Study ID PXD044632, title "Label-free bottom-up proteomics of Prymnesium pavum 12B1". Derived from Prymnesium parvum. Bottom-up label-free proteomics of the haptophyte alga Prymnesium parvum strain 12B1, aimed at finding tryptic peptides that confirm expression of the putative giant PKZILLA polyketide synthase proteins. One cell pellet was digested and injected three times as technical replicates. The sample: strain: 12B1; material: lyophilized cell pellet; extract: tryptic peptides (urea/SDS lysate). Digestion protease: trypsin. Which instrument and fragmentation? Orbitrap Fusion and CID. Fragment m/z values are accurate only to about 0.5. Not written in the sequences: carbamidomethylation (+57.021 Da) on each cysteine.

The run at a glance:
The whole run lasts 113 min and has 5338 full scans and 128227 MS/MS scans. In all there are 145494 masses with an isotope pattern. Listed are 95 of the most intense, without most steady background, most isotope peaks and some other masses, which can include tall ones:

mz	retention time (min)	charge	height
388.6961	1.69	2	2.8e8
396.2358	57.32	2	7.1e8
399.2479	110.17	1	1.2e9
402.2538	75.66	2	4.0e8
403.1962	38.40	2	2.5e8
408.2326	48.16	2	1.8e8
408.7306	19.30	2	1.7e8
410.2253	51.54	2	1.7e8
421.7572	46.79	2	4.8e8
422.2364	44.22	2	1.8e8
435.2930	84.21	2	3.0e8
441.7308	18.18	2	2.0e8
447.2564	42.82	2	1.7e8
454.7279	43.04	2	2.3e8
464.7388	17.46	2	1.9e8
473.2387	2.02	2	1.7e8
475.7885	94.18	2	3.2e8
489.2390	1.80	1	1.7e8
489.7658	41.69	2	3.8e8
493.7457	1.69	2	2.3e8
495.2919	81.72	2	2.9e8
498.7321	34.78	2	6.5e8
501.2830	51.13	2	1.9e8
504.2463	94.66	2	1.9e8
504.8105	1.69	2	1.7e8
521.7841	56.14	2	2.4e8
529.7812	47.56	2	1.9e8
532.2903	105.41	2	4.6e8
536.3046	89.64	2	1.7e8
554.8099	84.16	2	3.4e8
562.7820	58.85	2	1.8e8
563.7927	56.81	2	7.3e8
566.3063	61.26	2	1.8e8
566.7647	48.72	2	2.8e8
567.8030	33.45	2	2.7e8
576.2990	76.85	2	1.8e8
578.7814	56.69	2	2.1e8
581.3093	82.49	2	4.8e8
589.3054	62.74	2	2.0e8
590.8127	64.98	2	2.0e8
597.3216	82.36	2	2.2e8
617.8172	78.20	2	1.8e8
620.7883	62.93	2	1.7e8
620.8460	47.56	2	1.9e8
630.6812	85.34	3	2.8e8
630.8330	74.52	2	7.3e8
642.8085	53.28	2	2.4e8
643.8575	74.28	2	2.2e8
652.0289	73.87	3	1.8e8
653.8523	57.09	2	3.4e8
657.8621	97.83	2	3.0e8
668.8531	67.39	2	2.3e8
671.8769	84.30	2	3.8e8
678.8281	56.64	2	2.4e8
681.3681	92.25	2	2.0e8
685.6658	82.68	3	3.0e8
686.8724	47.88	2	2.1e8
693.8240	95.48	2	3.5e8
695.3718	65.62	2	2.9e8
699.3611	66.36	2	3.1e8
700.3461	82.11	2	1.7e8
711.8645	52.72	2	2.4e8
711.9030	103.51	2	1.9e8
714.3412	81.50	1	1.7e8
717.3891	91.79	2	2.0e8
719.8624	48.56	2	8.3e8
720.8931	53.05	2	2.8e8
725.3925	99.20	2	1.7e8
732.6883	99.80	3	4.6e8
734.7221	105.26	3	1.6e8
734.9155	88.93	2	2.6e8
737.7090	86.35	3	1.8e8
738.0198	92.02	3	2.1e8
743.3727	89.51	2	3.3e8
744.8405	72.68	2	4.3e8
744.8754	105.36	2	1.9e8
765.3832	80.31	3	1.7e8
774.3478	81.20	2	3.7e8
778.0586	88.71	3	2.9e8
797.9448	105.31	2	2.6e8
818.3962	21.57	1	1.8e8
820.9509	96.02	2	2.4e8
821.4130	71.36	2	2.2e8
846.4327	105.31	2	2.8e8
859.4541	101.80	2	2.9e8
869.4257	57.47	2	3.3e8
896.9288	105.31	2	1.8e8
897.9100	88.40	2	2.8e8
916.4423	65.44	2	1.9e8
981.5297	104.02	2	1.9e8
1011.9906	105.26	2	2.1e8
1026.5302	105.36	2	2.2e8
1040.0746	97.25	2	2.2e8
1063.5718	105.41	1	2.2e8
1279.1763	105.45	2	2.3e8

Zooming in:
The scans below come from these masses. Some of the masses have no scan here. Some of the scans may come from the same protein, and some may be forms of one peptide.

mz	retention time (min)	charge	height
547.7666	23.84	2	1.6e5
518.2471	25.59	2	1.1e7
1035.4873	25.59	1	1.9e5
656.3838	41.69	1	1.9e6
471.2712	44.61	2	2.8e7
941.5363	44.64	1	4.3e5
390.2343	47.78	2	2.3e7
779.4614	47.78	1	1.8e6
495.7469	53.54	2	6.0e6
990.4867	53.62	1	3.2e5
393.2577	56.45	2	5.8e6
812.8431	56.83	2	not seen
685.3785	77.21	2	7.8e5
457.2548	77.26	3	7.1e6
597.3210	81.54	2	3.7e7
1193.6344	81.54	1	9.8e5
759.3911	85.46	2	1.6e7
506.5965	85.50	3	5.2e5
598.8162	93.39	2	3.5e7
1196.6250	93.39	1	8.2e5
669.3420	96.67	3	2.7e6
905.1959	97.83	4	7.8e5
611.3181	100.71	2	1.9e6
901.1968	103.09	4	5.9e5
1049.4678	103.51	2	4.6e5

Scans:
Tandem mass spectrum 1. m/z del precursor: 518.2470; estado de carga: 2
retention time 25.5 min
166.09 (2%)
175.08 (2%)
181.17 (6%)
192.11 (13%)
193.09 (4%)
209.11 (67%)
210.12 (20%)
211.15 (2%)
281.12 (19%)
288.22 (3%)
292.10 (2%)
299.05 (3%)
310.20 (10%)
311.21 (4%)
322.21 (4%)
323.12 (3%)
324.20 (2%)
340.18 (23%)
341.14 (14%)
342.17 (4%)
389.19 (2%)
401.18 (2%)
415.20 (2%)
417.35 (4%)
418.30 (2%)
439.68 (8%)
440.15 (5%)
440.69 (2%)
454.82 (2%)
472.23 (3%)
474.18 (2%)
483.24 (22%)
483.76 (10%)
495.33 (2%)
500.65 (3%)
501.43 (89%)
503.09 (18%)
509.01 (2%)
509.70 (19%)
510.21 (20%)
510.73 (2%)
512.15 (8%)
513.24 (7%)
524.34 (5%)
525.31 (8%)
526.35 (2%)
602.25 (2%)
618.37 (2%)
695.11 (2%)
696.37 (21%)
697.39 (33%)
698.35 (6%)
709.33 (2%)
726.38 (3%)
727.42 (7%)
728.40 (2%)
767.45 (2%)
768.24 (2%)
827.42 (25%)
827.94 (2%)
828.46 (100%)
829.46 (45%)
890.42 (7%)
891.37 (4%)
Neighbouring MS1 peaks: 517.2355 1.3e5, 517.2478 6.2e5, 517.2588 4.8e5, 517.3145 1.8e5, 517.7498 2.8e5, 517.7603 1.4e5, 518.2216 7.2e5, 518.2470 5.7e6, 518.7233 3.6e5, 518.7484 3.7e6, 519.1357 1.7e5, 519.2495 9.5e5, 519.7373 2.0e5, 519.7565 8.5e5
Candidate sequences:
1. AHMGDTIYK, 99%
Protein: H(+)-transporting two-sector ATPase (AB1Y20_014614, A0AB34IDL3)
Peaks accounted for: 310.20 (y2), 524.34 (y4), 696.37 (y6), 827.42 (y7), 209.11 (b2), 340.18 (b3), 512.15 (b5), 726.38 (b7), 292.10 (y2-H2O), 192.11 (b2-NH3), 322.21 (b3-H2O), 181.17 (a2), 510.21 (precursor-NH3++)

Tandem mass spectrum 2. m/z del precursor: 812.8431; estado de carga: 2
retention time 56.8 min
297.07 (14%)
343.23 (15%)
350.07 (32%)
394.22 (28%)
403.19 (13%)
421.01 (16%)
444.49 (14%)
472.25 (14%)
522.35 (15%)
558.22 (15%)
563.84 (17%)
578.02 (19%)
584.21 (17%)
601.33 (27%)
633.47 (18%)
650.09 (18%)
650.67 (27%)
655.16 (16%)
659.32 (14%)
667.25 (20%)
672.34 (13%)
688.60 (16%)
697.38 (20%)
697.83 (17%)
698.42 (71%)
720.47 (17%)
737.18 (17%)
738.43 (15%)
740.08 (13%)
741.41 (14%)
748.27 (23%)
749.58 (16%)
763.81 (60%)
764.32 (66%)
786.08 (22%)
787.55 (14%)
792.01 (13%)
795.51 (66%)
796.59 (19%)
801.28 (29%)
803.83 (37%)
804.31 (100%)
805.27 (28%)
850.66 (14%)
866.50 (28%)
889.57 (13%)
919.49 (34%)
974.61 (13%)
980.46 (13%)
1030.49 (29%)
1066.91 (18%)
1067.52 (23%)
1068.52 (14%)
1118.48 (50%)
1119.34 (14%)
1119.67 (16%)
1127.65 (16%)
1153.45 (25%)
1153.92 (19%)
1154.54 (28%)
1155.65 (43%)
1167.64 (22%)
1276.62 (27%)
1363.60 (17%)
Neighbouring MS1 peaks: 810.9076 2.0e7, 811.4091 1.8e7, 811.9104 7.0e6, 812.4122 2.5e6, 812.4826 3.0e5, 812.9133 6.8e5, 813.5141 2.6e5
Candidate sequences:
1. DDYLAQNGFSDHDK, 99%
Protein: H(+)-transporting two-sector ATPase (AB1Y20_014614, A0AB34IDL3)
Peaks accounted for: 601.33 (y5), 748.27 (y6), 403.19 (y7++), 919.49 (y8), 1118.48 (y10), 697.83 (y12++), 394.22 (b3), 1363.60 (b12), 584.21 (y5-NH3), 1030.49 (y9-NH3), 804.31 (precursor-H2O++), 1119.34 (y10 13C)

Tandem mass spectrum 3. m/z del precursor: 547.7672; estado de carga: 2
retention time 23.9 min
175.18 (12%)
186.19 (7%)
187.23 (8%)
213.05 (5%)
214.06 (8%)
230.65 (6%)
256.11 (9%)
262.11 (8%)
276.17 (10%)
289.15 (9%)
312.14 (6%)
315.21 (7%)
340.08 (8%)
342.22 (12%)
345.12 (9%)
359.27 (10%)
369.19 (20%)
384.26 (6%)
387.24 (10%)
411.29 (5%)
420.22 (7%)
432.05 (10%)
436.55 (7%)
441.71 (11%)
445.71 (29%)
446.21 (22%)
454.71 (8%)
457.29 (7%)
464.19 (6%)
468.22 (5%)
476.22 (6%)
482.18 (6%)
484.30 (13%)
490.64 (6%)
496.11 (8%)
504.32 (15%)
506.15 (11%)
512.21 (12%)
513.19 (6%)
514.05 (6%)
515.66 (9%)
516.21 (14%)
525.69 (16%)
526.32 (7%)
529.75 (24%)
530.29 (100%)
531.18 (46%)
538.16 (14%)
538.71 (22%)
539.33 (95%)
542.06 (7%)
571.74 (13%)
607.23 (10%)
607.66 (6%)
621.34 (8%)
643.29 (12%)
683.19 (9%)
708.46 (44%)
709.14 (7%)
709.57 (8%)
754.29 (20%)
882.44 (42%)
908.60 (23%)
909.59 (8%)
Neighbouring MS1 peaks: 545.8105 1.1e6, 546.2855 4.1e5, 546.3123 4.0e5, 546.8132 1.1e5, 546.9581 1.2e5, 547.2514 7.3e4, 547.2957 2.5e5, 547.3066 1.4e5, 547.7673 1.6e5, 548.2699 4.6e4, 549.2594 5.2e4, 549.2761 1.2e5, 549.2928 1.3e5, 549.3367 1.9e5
Candidate sequences:
1. VSSISDETTR, 95%
Protein: GATA-type domain-containing protein (AB1Y20_015326, A0AB34K0I5)
Peaks accounted for: 175.18 (y1), 276.17 (y2), 506.15 (y4), 621.34 (y5), 708.46 (y6), 411.29 (y7++), 908.60 (y8), 187.23 (b2), 387.24 (b4), 256.11 (b3-H2O), 369.19 (b4-H2O), 359.27 (a4 or y3-H2O), 538.71 (precursor-H2O++), 909.59 (y8 13C)

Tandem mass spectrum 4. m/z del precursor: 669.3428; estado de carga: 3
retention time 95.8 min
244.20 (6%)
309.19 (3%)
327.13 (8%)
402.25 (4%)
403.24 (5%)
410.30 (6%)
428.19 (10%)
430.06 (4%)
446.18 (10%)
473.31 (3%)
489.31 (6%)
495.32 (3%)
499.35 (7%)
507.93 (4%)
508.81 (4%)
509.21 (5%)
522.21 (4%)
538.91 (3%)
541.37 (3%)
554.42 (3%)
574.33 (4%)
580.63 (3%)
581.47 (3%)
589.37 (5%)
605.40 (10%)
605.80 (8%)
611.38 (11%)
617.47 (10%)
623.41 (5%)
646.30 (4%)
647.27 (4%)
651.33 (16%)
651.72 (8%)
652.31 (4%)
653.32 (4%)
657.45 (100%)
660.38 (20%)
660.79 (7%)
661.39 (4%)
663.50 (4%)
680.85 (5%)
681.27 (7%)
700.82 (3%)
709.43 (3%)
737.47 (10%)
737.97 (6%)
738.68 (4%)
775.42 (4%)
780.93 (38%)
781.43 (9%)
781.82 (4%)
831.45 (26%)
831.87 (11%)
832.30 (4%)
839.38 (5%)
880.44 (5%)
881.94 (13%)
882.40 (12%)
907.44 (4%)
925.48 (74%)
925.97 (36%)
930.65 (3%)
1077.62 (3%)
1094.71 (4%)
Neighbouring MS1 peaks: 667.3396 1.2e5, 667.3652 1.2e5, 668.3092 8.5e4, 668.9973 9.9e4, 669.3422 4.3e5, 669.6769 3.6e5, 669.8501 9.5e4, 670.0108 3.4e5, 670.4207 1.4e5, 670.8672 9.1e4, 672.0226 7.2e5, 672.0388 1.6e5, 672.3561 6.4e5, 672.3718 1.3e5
Candidate sequences:
1. GVSTTSLDNDIKWPFTPK, 99%
Protein: H(+)-transporting two-sector ATPase (AB1Y20_014614, A0AB34IDL3)
Peaks accounted for: 589.37 (y5), 775.42 (y6), 623.41 (y10++), 680.85 (y11++), 737.47 (y12++), 780.93 (y13++), 925.48 (y16++), 617.47 (y16+++), 446.18 (b5), 646.30 (b7), 709.43 (b13++), 930.65 (b17++), 428.19 (b5-H2O), 831.45 (y14++ or b15++), 881.94 (b16++ or y15++)

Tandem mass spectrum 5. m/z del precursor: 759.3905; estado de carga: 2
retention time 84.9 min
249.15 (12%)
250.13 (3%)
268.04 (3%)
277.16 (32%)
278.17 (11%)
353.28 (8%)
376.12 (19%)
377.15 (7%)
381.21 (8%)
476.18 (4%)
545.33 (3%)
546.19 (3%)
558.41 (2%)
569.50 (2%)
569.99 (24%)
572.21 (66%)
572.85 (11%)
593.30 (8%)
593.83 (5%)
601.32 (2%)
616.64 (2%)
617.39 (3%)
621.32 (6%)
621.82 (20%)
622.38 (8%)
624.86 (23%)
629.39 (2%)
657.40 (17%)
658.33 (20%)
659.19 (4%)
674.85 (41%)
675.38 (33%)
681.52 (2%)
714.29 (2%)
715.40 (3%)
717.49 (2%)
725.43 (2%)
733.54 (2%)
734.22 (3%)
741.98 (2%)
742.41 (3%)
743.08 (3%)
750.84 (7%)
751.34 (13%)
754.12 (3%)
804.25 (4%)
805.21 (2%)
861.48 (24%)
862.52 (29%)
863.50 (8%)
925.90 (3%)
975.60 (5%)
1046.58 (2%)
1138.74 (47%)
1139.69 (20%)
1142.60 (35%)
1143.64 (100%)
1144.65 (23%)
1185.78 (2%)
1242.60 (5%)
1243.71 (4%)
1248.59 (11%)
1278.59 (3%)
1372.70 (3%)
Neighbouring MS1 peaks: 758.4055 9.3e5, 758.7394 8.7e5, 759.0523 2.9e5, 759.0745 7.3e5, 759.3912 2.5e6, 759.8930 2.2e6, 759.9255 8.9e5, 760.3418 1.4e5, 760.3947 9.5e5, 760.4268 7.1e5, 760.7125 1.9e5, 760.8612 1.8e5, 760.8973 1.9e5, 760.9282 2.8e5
Candidate sequences:
1. FEVPAIGAQESLEK, 99%
Protein: H(+)-transporting two-sector ATPase (AB1Y20_014614, A0AB34IDL3)
Peaks accounted for: 476.18 (y4), 733.54 (y6), 861.48 (y8), 1142.60 (y11), 572.21 (y11++), 621.82 (y12++), 277.16 (b2), 376.12 (b3), 657.40 (b6), 714.29 (b7), 1242.60 (b12), 715.40 (y6-H2O), 249.15 (a2), 629.39 (a6), 751.34 (precursor-NH3++), 377.15 (b3 13C), 1243.71 (b12 13C)

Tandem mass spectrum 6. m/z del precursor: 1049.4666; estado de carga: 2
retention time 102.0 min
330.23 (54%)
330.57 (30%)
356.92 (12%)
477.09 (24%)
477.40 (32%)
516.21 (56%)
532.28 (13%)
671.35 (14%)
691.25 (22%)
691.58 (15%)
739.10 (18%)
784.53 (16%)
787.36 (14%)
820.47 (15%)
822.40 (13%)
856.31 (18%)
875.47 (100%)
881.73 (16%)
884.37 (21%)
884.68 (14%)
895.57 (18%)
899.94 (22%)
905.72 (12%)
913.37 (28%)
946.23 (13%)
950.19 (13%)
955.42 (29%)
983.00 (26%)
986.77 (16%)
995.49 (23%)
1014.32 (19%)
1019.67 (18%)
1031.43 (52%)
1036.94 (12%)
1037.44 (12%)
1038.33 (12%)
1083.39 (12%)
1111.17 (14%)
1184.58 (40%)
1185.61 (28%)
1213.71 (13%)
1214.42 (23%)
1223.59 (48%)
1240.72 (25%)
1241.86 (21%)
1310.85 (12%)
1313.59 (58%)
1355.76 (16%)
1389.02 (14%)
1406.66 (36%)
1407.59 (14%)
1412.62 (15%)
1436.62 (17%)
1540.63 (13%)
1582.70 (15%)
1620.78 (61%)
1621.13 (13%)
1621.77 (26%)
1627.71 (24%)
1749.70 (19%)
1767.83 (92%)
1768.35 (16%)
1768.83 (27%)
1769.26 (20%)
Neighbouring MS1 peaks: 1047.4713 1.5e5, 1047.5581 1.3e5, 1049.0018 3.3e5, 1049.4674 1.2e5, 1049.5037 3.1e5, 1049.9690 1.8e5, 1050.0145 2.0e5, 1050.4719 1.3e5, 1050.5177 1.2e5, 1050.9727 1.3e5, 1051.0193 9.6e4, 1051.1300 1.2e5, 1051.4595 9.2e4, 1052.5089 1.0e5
Candidate sequences:
1. ALDPWYEANYPDFPPM[+15.9949]R, 90%
Protein: H(+)-transporting two-sector ATPase (AB1Y20_014614, A0AB34IDL3)
Peaks accounted for: 516.21 (y4), 1223.59 (y10), 899.94 (y14++), 1582.70 (b13), 875.47 (y7 or b7)

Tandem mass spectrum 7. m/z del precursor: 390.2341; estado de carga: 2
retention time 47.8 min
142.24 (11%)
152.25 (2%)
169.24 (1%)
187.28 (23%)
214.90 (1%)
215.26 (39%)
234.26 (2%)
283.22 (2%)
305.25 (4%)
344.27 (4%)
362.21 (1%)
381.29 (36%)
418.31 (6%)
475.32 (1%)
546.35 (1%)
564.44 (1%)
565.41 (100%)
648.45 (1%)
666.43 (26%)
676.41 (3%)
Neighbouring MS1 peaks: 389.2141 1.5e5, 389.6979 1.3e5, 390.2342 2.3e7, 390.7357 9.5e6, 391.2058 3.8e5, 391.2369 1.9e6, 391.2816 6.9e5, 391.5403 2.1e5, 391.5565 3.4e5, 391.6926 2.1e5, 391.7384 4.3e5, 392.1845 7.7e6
Candidate sequences:
1. ITFIASK, 99%
Protein: H(+)-transporting two-sector ATPase (AB1Y20_014614, A0AB34IDL3)
Peaks accounted for: 305.25 (y3), 418.31 (y4), 565.41 (y5), 666.43 (y6), 215.26 (b2), 362.21 (b3), 475.32 (b4), 546.35 (b5), 648.45 (y6-H2O), 344.27 (b3-H2O), 187.28 (a2), 381.29 (precursor-H2O++)

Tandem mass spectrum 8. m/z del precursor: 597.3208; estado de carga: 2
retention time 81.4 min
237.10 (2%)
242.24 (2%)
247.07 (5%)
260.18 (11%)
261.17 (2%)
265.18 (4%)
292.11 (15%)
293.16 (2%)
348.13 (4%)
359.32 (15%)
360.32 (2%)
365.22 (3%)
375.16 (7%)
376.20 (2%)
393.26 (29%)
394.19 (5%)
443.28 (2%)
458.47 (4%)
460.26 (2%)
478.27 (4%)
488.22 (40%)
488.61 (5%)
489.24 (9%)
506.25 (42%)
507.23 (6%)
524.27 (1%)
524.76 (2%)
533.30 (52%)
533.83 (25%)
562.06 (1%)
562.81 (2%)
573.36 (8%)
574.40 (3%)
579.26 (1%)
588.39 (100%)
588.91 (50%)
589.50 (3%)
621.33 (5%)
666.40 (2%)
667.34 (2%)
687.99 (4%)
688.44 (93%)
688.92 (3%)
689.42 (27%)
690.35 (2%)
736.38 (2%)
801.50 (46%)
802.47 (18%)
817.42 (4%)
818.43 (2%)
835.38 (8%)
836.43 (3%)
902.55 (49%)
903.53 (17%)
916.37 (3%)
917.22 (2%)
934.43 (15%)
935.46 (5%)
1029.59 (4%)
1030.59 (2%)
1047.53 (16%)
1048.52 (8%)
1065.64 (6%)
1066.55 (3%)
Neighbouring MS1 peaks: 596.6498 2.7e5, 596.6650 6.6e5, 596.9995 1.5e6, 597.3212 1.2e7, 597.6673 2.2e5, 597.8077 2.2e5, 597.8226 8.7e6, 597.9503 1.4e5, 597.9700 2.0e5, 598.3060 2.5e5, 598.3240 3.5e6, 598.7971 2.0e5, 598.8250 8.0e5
Candidate sequences:
1. GAYTIDDVVLK, 99%
Protein: H(+)-transporting two-sector ATPase (AB1Y20_014614, A0AB34IDL3)
Peaks accounted for: 260.18 (y2), 359.32 (y3), 458.47 (y4), 573.36 (y5), 688.44 (y6), 801.50 (y7), 902.55 (y8), 1065.64 (y9), 533.30 (y9++), 292.11 (b3), 393.26 (b4), 506.25 (b5), 621.33 (b6), 736.38 (b7), 835.38 (b8), 934.43 (b9), 1047.53 (b10), 375.16 (b4-H2O), 488.22 (b5-H2O), 817.42 (b8-H2O), 916.37 (b9-H2O), 1029.59 (b10-H2O), 365.22 (a4), 478.27 (a5), 588.39 (precursor-H2O++), 360.32 (y3 13C), 376.20 (b4-H2O 13C), 394.19 (b4 13C), 507.23 (b5 13C), 574.40 (y5 13C), 802.47 (y7 13C), 818.43 (b8-H2O 13C), 836.43 (b8 13C), 903.53 (y8 13C), 917.22 (b9-H2O 13C), 935.46 (b9 13C), 1030.59 (b10-H2O 13C), 1066.55 (y9 13C)

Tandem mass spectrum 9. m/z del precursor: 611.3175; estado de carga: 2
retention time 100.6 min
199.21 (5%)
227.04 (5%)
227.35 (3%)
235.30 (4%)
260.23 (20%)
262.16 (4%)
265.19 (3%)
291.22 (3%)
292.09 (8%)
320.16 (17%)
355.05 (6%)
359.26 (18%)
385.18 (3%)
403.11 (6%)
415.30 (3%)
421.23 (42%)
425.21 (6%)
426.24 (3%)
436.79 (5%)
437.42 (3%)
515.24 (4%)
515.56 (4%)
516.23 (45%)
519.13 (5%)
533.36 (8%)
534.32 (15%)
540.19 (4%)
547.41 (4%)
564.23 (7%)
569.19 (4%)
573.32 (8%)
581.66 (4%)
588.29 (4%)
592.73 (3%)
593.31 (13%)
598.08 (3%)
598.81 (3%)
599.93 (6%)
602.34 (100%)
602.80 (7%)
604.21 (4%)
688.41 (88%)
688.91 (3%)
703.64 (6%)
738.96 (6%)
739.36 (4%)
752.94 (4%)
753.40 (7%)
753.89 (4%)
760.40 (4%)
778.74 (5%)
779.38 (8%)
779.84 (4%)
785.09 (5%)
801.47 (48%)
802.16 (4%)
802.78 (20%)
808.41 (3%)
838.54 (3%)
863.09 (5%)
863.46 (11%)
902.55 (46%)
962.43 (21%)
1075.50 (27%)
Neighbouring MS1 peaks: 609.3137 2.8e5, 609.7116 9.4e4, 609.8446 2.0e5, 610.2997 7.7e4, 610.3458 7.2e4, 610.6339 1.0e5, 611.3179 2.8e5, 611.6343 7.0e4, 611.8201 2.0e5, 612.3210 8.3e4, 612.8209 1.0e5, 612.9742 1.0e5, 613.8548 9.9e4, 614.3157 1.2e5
Against scan 8, the neutral mass is about 27.99 Da heavier. Recurring here: scan 8's y2, y3, y5, y6, y7, y8 and y9++. Moved by the same mass: that scan's b3 to 320.16, b4 to 421.23, b5 to 534.32, b8 to 863.46, b9 to 962.43.
Candidate sequences:
1. [+27.9949]-GAYTIDDVVLK, 85%
Protein: H(+)-transporting two-sector ATPase (AB1Y20_014614, A0AB34IDL3)
Peaks accounted for: 260.23 (y2), 359.26 (y3), 573.32 (y5), 688.41 (y6), 801.47 (y7), 902.55 (y8), 533.36 (y9++), 320.16 (b3), 421.23 (b4), 534.32 (b5), 863.46 (b8), 962.43 (b9), 1075.50 (b10), 403.11 (b4-H2O), 516.23 (b5-H2O), 292.09 (a3), 602.34 (precursor-H2O++)

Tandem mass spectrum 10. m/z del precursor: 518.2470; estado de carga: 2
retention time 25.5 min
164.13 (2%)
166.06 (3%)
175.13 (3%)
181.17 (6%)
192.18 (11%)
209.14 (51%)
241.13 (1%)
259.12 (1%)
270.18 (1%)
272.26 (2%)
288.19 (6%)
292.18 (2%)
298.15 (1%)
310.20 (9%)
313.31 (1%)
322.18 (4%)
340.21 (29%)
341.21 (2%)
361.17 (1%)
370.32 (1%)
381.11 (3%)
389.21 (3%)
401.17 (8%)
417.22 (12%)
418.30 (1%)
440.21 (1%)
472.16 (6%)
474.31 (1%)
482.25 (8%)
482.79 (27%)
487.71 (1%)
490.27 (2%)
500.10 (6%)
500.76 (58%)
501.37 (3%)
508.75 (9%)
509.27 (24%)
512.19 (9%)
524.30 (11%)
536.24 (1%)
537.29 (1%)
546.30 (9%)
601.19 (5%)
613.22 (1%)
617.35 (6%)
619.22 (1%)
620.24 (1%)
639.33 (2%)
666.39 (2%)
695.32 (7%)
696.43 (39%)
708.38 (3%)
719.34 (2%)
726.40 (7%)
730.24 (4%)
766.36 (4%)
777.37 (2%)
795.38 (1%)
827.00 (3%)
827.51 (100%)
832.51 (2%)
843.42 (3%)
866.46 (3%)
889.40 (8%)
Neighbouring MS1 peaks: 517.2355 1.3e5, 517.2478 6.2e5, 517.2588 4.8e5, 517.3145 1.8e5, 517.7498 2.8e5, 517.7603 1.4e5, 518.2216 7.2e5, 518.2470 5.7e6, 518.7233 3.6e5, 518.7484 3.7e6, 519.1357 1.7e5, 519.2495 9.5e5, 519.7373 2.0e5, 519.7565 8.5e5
Same precursor as scan 1 and at about the same time. The peaks in common include that scan's b2, b3, b5, b7, y2, y4, y6 and y7.
Candidate sequences:
1. AHMGDTIYK, 99%
Protein: H(+)-transporting two-sector ATPase (AB1Y20_014614, A0AB34IDL3)
Peaks accounted for: 310.20 (y2), 524.30 (y4), 696.43 (y6), 827.51 (y7), 482.79 (y8++), 209.14 (b2), 340.21 (b3), 512.19 (b5), 726.40 (b7), 889.40 (b8), 322.18 (b3-H2O), 708.38 (b7-H2O), 181.17 (a2), 509.27 (precursor-H2O++)

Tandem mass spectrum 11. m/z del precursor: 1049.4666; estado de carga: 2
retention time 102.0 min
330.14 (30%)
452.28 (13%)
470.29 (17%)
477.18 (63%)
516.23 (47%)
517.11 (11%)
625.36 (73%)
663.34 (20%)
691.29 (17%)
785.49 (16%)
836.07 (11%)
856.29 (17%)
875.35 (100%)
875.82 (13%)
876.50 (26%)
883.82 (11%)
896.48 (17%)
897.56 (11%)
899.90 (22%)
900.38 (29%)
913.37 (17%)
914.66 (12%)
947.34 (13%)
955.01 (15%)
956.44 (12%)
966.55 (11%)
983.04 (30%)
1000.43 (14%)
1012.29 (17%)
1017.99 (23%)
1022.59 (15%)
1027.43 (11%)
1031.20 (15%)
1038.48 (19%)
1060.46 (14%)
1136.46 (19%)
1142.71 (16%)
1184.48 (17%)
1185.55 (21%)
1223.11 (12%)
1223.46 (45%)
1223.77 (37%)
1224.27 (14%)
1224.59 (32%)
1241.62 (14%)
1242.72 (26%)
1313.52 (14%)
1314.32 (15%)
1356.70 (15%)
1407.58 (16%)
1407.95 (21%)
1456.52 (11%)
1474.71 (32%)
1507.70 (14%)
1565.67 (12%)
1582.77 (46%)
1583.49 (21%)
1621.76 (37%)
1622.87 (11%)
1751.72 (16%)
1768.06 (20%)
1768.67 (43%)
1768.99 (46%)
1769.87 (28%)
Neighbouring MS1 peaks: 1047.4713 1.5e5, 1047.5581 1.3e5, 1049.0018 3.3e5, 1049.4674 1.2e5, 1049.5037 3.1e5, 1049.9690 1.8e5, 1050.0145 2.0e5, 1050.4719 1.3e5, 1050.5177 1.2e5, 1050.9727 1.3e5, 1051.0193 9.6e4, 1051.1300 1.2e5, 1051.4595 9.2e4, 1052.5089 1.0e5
Same precursor as scan 6 and at about the same time. The peaks in common include scan 6's b13, y4, y10 and y14++.
Candidate sequences:
1. ALDPWYEANYPDFPPM[+15.9949]R, 90%
Protein: H(+)-transporting two-sector ATPase (AB1Y20_014614, A0AB34IDL3)
Peaks accounted for: 516.23 (y4), 663.34 (y5), 1038.48 (y8), 1223.77 (y10), 900.38 (y14++), 1060.46 (b9), 1582.77 (b13), 1565.67 (b13-NH3), 1407.58 (a12), 875.35 (y7 or b7), 517.11 (y4 13C)

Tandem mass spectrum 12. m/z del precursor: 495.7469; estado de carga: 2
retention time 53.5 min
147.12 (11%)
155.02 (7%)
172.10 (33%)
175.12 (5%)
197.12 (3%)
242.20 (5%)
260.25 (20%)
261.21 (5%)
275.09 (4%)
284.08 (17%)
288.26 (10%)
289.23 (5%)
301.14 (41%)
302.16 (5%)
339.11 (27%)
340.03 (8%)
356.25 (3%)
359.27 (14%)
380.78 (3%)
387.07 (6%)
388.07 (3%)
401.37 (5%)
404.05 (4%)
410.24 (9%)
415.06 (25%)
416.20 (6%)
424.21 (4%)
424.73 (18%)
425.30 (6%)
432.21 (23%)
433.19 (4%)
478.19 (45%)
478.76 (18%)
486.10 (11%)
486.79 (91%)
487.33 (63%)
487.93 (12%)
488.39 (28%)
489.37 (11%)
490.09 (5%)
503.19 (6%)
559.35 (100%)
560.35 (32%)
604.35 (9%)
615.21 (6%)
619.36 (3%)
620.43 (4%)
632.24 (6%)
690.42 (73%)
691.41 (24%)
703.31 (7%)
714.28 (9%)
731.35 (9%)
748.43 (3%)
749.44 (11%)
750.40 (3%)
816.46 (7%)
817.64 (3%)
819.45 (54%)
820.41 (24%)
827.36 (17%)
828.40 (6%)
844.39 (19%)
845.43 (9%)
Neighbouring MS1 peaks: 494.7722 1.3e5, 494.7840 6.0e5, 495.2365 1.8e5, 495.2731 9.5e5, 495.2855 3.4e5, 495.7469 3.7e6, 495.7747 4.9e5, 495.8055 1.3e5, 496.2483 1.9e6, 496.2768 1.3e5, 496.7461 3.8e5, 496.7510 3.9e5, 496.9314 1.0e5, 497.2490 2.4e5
Candidate sequences:
1. GNEMAEVLK, 99%
Protein: H(+)-transporting two-sector ATPase (AB1Y20_014614, A0AB34IDL3)
Peaks accounted for: 147.12 (y1), 260.25 (y2), 359.27 (y3), 559.35 (y5), 690.42 (y6), 819.45 (y7), 410.24 (y7++), 172.10 (b2), 301.14 (b3), 432.21 (b4), 503.19 (b5), 632.24 (b6), 731.35 (b7), 844.39 (b8), 242.20 (y2-H2O), 155.02 (b2-NH3), 284.08 (b3-NH3), 415.06 (b4-NH3), 615.21 (b6-NH3), 714.28 (b7-NH3), 827.36 (b8-NH3), 703.31 (a7), 816.46 (a8), 486.79 (precursor-H2O++), 416.20 (b4-NH3 13C), 433.19 (b4 13C), 560.35 (y5 13C), 691.41 (y6 13C), 820.41 (y7 13C), 828.40 (b8-NH3 13C), 845.43 (b8 13C)

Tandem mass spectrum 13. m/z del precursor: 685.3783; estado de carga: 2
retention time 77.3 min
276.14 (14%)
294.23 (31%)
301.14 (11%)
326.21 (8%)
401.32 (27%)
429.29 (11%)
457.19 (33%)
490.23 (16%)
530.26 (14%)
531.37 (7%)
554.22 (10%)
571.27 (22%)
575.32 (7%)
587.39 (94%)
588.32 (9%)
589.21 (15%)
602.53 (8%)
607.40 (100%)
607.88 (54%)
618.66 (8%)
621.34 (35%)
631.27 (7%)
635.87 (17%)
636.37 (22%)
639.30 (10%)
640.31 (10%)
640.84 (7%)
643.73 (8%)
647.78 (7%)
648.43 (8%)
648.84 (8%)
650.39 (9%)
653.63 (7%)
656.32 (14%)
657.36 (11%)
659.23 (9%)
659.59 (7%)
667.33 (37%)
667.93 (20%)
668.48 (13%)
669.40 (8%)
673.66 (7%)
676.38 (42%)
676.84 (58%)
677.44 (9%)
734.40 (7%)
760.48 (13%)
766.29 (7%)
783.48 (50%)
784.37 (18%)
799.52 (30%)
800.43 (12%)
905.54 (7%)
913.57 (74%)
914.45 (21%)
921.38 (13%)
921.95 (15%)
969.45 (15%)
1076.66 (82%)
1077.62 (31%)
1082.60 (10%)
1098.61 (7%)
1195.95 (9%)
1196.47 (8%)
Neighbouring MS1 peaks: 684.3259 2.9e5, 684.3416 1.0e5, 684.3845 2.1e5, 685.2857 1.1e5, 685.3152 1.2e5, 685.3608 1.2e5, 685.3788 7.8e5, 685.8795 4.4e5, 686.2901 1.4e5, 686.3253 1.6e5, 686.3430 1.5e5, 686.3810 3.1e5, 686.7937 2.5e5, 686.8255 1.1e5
Candidate sequences:
1. VGHYNLVGEIIR, 99%
Protein: H(+)-transporting two-sector ATPase (AB1Y20_014614, A0AB34IDL3)
Peaks accounted for: 401.32 (y3), 530.26 (y4), 587.39 (y5), 799.52 (y7), 913.57 (y8), 1076.66 (y9), 607.40 (y10++), 635.87 (y11++), 294.23 (b3), 457.19 (b4), 571.27 (b5), 783.48 (b7), 969.45 (b9), 1082.60 (b10), 276.14 (b3-H2O), 554.22 (b5-NH3), 667.33 (b6-NH3), 766.29 (b7-NH3), 429.29 (a4), 676.84 (precursor-H2O++), 531.37 (y4 13C), 588.32 (y5 13C), 784.37 (b7 13C), 800.43 (y7 13C), 914.45 (y8 13C), 1077.62 (y9 13C)

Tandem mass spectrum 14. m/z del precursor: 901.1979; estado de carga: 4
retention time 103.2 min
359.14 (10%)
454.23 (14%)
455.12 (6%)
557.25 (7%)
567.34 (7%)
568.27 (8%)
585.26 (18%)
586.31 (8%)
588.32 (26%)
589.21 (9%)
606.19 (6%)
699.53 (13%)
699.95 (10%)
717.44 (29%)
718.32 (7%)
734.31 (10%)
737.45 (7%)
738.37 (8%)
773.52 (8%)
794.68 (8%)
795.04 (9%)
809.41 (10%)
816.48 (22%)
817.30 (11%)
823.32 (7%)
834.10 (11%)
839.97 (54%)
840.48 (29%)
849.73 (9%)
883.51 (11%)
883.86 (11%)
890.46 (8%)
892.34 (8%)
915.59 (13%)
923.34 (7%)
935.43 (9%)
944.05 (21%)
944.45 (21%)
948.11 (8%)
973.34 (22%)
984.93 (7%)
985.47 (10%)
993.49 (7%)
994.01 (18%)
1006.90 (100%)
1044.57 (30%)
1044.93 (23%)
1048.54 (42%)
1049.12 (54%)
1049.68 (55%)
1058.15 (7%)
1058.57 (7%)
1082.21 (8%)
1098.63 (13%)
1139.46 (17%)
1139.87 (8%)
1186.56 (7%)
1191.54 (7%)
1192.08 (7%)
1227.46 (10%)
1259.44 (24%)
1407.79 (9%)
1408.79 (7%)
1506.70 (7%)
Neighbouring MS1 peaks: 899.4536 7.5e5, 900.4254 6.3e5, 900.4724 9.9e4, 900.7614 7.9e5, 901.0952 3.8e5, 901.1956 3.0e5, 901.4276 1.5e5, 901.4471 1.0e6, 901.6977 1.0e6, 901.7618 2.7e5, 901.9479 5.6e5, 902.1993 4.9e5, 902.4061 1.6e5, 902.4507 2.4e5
Candidate sequences:
1. SVGDLITSGDIYGEVPENNIITHQIMAKPGTM[+15.9949]GK, 85%
Protein: H(+)-transporting two-sector ATPase (AB1Y20_014614, A0AB34IDL3)
Peaks accounted for: 606.19 (y6), 734.31 (y7), 1049.68 (y10), 935.43 (y17++), 1048.54 (y19++), 1191.54 (y22++), 794.68 (y22+++), 944.05 (y26+++), 1006.90 (y28+++), 1139.46 (y32+++), 359.14 (b4), 585.26 (b6), 773.52 (b8), 1058.57 (b11), 1407.79 (b14), 1506.70 (b15), 588.32 (y6-H2O), 454.23 (b5-H2O), 567.34 (b6-H2O), 557.25 (a6), 586.31 (b6 13C), 589.21 (y6-H2O 13C), 1408.79 (b14 13C)

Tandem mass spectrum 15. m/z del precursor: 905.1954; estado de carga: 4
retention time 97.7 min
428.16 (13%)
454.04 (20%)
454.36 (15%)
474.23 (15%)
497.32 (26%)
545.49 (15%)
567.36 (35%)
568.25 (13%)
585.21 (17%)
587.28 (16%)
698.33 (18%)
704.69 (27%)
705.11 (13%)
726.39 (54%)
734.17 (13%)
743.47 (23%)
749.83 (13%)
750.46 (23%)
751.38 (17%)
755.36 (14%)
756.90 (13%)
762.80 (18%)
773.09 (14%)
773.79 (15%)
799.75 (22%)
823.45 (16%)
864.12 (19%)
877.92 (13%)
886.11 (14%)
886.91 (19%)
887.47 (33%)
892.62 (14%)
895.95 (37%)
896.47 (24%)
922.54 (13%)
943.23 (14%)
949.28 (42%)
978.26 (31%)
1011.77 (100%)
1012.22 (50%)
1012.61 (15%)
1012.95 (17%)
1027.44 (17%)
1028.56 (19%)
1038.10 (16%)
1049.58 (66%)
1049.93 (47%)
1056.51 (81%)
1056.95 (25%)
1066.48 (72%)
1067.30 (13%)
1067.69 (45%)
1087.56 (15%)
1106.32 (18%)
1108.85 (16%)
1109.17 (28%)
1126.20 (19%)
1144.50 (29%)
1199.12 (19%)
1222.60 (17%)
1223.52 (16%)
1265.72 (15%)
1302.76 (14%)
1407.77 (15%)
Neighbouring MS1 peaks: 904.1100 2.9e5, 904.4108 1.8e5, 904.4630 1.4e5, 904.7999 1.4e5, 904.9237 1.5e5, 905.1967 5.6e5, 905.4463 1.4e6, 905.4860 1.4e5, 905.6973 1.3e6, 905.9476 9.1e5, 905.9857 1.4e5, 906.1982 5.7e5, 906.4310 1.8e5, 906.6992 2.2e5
Compared with scan 14, the neutral mass is about 15.99 Da heavier. Shared peaks include scan 14's b6. Moved by the same mass, divided by the ion's charge: that scan's y22++ to 1199.12, y26+++ to 949.28, y28+++ to 1012.22.
Candidate sequences:
1. SVGDLITSGDIYGEVPENNIITHQIM[+15.9949]AKPGTM[+15.9949]GK, 90%
Protein: H(+)-transporting two-sector ATPase (AB1Y20_014614, A0AB34IDL3)
Peaks accounted for: 1106.32 (y20++), 1199.12 (y22++), 949.28 (y26+++), 978.26 (y27+++), 1012.22 (y28+++), 1049.58 (y29+++), 1087.56 (y30+++), 585.21 (b6), 567.36 (b6-H2O), 755.36 (b8-H2O), 1028.56 (b20-H2O++), 1056.51 (y19++ or b30+++), 568.25 (b6-H2O 13C)

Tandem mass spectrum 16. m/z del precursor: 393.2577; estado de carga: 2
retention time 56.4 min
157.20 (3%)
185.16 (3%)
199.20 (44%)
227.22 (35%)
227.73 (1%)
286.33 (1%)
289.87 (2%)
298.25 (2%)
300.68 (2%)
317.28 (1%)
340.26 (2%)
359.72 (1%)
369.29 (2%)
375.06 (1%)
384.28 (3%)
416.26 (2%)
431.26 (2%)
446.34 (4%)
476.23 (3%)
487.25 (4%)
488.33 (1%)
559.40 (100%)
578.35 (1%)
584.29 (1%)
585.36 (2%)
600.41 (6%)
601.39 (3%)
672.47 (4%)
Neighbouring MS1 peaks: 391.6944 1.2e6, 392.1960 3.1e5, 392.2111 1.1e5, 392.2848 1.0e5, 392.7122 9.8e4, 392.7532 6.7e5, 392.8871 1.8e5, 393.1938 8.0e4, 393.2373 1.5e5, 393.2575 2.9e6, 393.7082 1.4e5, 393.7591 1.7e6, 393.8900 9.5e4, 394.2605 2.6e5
Candidate sequences:
1. LILEVAK, 95%
Protein: H(+)-transporting two-sector ATPase (AB1Y20_014614, A0AB34IDL3)
Peaks accounted for: 317.28 (y3), 446.34 (y4), 559.40 (y5), 672.47 (y6), 227.22 (b2), 340.26 (b3), 199.20 (a2), 384.28 (precursor-H2O++)

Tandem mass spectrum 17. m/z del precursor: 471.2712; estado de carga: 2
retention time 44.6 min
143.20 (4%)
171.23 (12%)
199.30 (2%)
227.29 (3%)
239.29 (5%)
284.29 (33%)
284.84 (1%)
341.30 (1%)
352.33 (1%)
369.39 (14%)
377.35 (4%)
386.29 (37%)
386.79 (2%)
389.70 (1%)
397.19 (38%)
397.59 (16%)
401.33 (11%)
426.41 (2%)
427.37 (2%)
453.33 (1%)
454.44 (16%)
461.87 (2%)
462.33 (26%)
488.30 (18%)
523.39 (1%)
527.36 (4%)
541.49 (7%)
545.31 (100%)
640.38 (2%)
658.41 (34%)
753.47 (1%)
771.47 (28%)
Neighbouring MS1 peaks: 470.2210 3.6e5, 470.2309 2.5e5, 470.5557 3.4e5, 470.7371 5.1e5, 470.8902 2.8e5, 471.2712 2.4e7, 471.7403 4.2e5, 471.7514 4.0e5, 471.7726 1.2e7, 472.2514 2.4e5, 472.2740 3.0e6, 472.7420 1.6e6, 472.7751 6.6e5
Candidate sequences:
1. AVLLGSPER, 99%
Protein: H(+)-transporting two-sector ATPase (AB1Y20_014614, A0AB34IDL3)
Peaks accounted for: 401.33 (y3), 488.30 (y4), 545.31 (y5), 658.41 (y6), 771.47 (y7), 386.29 (y7++), 171.23 (b2), 284.29 (b3), 397.19 (b4), 454.44 (b5), 541.49 (b6), 527.36 (y5-H2O), 640.38 (y6-H2O), 753.47 (y7-H2O), 377.35 (y7-H2O++), 523.39 (b6-H2O), 143.20 (a2), 369.39 (a4), 462.33 (precursor-H2O++)

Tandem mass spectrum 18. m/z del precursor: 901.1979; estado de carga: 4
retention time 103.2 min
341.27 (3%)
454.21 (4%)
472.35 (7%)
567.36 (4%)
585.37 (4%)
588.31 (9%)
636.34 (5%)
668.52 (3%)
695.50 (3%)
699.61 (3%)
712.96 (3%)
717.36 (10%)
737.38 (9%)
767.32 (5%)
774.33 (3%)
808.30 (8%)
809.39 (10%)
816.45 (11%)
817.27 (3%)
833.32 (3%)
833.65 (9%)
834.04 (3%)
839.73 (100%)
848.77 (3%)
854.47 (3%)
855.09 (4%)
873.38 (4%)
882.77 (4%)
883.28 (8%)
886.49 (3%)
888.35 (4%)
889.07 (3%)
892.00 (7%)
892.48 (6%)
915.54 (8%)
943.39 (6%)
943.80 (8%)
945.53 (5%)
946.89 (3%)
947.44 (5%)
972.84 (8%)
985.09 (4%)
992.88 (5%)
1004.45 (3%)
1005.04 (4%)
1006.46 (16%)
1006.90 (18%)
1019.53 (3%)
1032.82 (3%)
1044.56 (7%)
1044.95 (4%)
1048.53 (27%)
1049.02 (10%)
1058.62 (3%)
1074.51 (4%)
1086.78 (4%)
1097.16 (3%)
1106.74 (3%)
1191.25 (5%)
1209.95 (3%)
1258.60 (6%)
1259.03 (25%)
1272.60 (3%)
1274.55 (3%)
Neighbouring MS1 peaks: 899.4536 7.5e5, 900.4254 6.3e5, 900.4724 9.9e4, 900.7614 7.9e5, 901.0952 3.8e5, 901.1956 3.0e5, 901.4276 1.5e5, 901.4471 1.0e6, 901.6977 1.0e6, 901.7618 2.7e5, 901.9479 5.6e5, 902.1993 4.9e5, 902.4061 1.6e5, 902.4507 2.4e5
Candidate sequences:
1. SVGDLITSGDIYGEVPENNIITHQIMAKPGTM[+15.9949]GK, 40%
2. SVGDLITSGDIYGEVPENNIITHQIM[+15.9949]AKPGTMGK, 20%
Protein: H(+)-transporting two-sector ATPase (AB1Y20_014614, A0AB34IDL3), if the peptide is right
Peaks accounted for (first sequence): 1048.53 (y19++), 1191.25 (y22++), 1272.60 (y23++), 972.84 (y27+++), 1006.90 (y28+++), 472.35 (b5), 585.37 (b6), 945.53 (b10), 1058.62 (b11), 588.31 (y6-H2O), 717.36 (y7-NH3), 454.21 (b5-H2O), 567.36 (b6-H2O)

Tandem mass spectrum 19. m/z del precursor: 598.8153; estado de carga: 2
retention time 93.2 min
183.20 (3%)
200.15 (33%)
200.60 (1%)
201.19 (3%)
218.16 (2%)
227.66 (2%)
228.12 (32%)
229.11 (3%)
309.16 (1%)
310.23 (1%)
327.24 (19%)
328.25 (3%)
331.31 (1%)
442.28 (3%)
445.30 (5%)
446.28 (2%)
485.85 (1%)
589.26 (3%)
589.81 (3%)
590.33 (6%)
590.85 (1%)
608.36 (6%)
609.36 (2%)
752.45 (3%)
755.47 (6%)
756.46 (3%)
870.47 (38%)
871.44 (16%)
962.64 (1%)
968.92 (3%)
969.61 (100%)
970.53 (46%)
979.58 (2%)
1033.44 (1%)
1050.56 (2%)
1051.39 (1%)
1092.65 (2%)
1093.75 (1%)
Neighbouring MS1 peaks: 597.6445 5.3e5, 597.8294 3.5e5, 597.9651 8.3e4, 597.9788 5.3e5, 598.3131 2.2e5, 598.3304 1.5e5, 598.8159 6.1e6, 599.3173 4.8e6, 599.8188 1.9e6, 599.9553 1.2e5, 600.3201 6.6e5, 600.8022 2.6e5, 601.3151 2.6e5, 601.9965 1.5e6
Candidate sequences:
1. NIVDFYNLAK, 99%
Protein: H(+)-transporting two-sector ATPase (AB1Y20_014614, A0AB34IDL3)
Peaks accounted for: 218.16 (y2), 331.31 (y3), 445.30 (y4), 608.36 (y5), 755.47 (y6), 870.47 (y7), 969.61 (y8), 228.12 (b2), 327.24 (b3), 442.28 (b4), 589.26 (b5), 752.45 (b6), 979.58 (b8), 1050.56 (b9), 310.23 (b3-NH3), 200.15 (a2), 589.81 (precursor-H2O++), 446.28 (y4 13C), 609.36 (y5 13C), 756.46 (y6 13C), 871.44 (y7 13C), 970.53 (y8 13C), 1051.39 (b9 13C)

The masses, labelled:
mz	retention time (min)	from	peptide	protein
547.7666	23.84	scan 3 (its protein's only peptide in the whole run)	VSSISDETTR	GATA-type domain-containing protein (A0AB34K0I5) (rests on one peptide)
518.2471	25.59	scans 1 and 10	AHMGDTIYK	H(+)-transporting two-sector ATPase (A0AB34IDL3)
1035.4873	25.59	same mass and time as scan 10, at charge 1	AHMGDTIYK	H(+)-transporting two-sector ATPase (A0AB34IDL3)
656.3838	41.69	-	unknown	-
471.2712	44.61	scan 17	AVLLGSPER	H(+)-transporting two-sector ATPase (A0AB34IDL3)
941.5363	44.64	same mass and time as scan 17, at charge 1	AVLLGSPER	H(+)-transporting two-sector ATPase (A0AB34IDL3)
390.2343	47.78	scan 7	ITFIASK	H(+)-transporting two-sector ATPase (A0AB34IDL3)
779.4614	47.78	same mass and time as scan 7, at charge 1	ITFIASK	H(+)-transporting two-sector ATPase (A0AB34IDL3)
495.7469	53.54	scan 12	GNEMAEVLK	H(+)-transporting two-sector ATPase (A0AB34IDL3)
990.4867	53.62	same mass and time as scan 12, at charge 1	GNEMAEVLK	H(+)-transporting two-sector ATPase (A0AB34IDL3)
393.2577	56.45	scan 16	LILEVAK	H(+)-transporting two-sector ATPase (A0AB34IDL3)
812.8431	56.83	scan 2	DDYLAQNGFSDHDK	H(+)-transporting two-sector ATPase (A0AB34IDL3)
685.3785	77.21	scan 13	VGHYNLVGEIIR	H(+)-transporting two-sector ATPase (A0AB34IDL3)
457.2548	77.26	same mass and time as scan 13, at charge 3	VGHYNLVGEIIR	H(+)-transporting two-sector ATPase (A0AB34IDL3)
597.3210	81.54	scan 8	GAYTIDDVVLK	H(+)-transporting two-sector ATPase (A0AB34IDL3)
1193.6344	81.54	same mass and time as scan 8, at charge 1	GAYTIDDVVLK	H(+)-transporting two-sector ATPase (A0AB34IDL3)
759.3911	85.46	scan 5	FEVPAIGAQESLEK	H(+)-transporting two-sector ATPase (A0AB34IDL3)
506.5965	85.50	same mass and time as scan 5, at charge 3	FEVPAIGAQESLEK	H(+)-transporting two-sector ATPase (A0AB34IDL3)
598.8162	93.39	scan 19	NIVDFYNLAK	H(+)-transporting two-sector ATPase (A0AB34IDL3)
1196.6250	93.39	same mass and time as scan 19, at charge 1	NIVDFYNLAK	H(+)-transporting two-sector ATPase (A0AB34IDL3)
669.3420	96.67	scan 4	GVSTTSLDNDIKWPFTPK	H(+)-transporting two-sector ATPase (A0AB34IDL3)
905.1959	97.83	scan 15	SVGDLITSGDIYGEVPENNIITHQIM[+15.9949]AKPGTM[+15.9949]GK	H(+)-transporting two-sector ATPase (A0AB34IDL3)
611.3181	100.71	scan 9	[+27.9949]-GAYTIDDVVLK	H(+)-transporting two-sector ATPase (A0AB34IDL3)
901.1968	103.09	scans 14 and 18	SVGDLITSGDIYGEVPENNIITHQIMAKPGTM[+15.9949]GK	H(+)-transporting two-sector ATPase (A0AB34IDL3)
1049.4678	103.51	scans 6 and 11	ALDPWYEANYPDFPPM[+15.9949]R	H(+)-transporting two-sector ATPase (A0AB34IDL3)

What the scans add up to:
- Scans 1, 2, 4, 5, 6, 7, 8, 9, 10, 11, 12, 13, 14, 15, 16, 17 and 19: 13 peptides of H(+)-transporting two-sector ATPase (AB1Y20_014614, A0AB34IDL3). These scans cover residues 32-43, 108-125, 128-179, 267-275, 378-386, 446-462, 493-499, 503-516, 529-538, 557-565 and 571-584 of its 602 residues. Scan 18 may belong here too.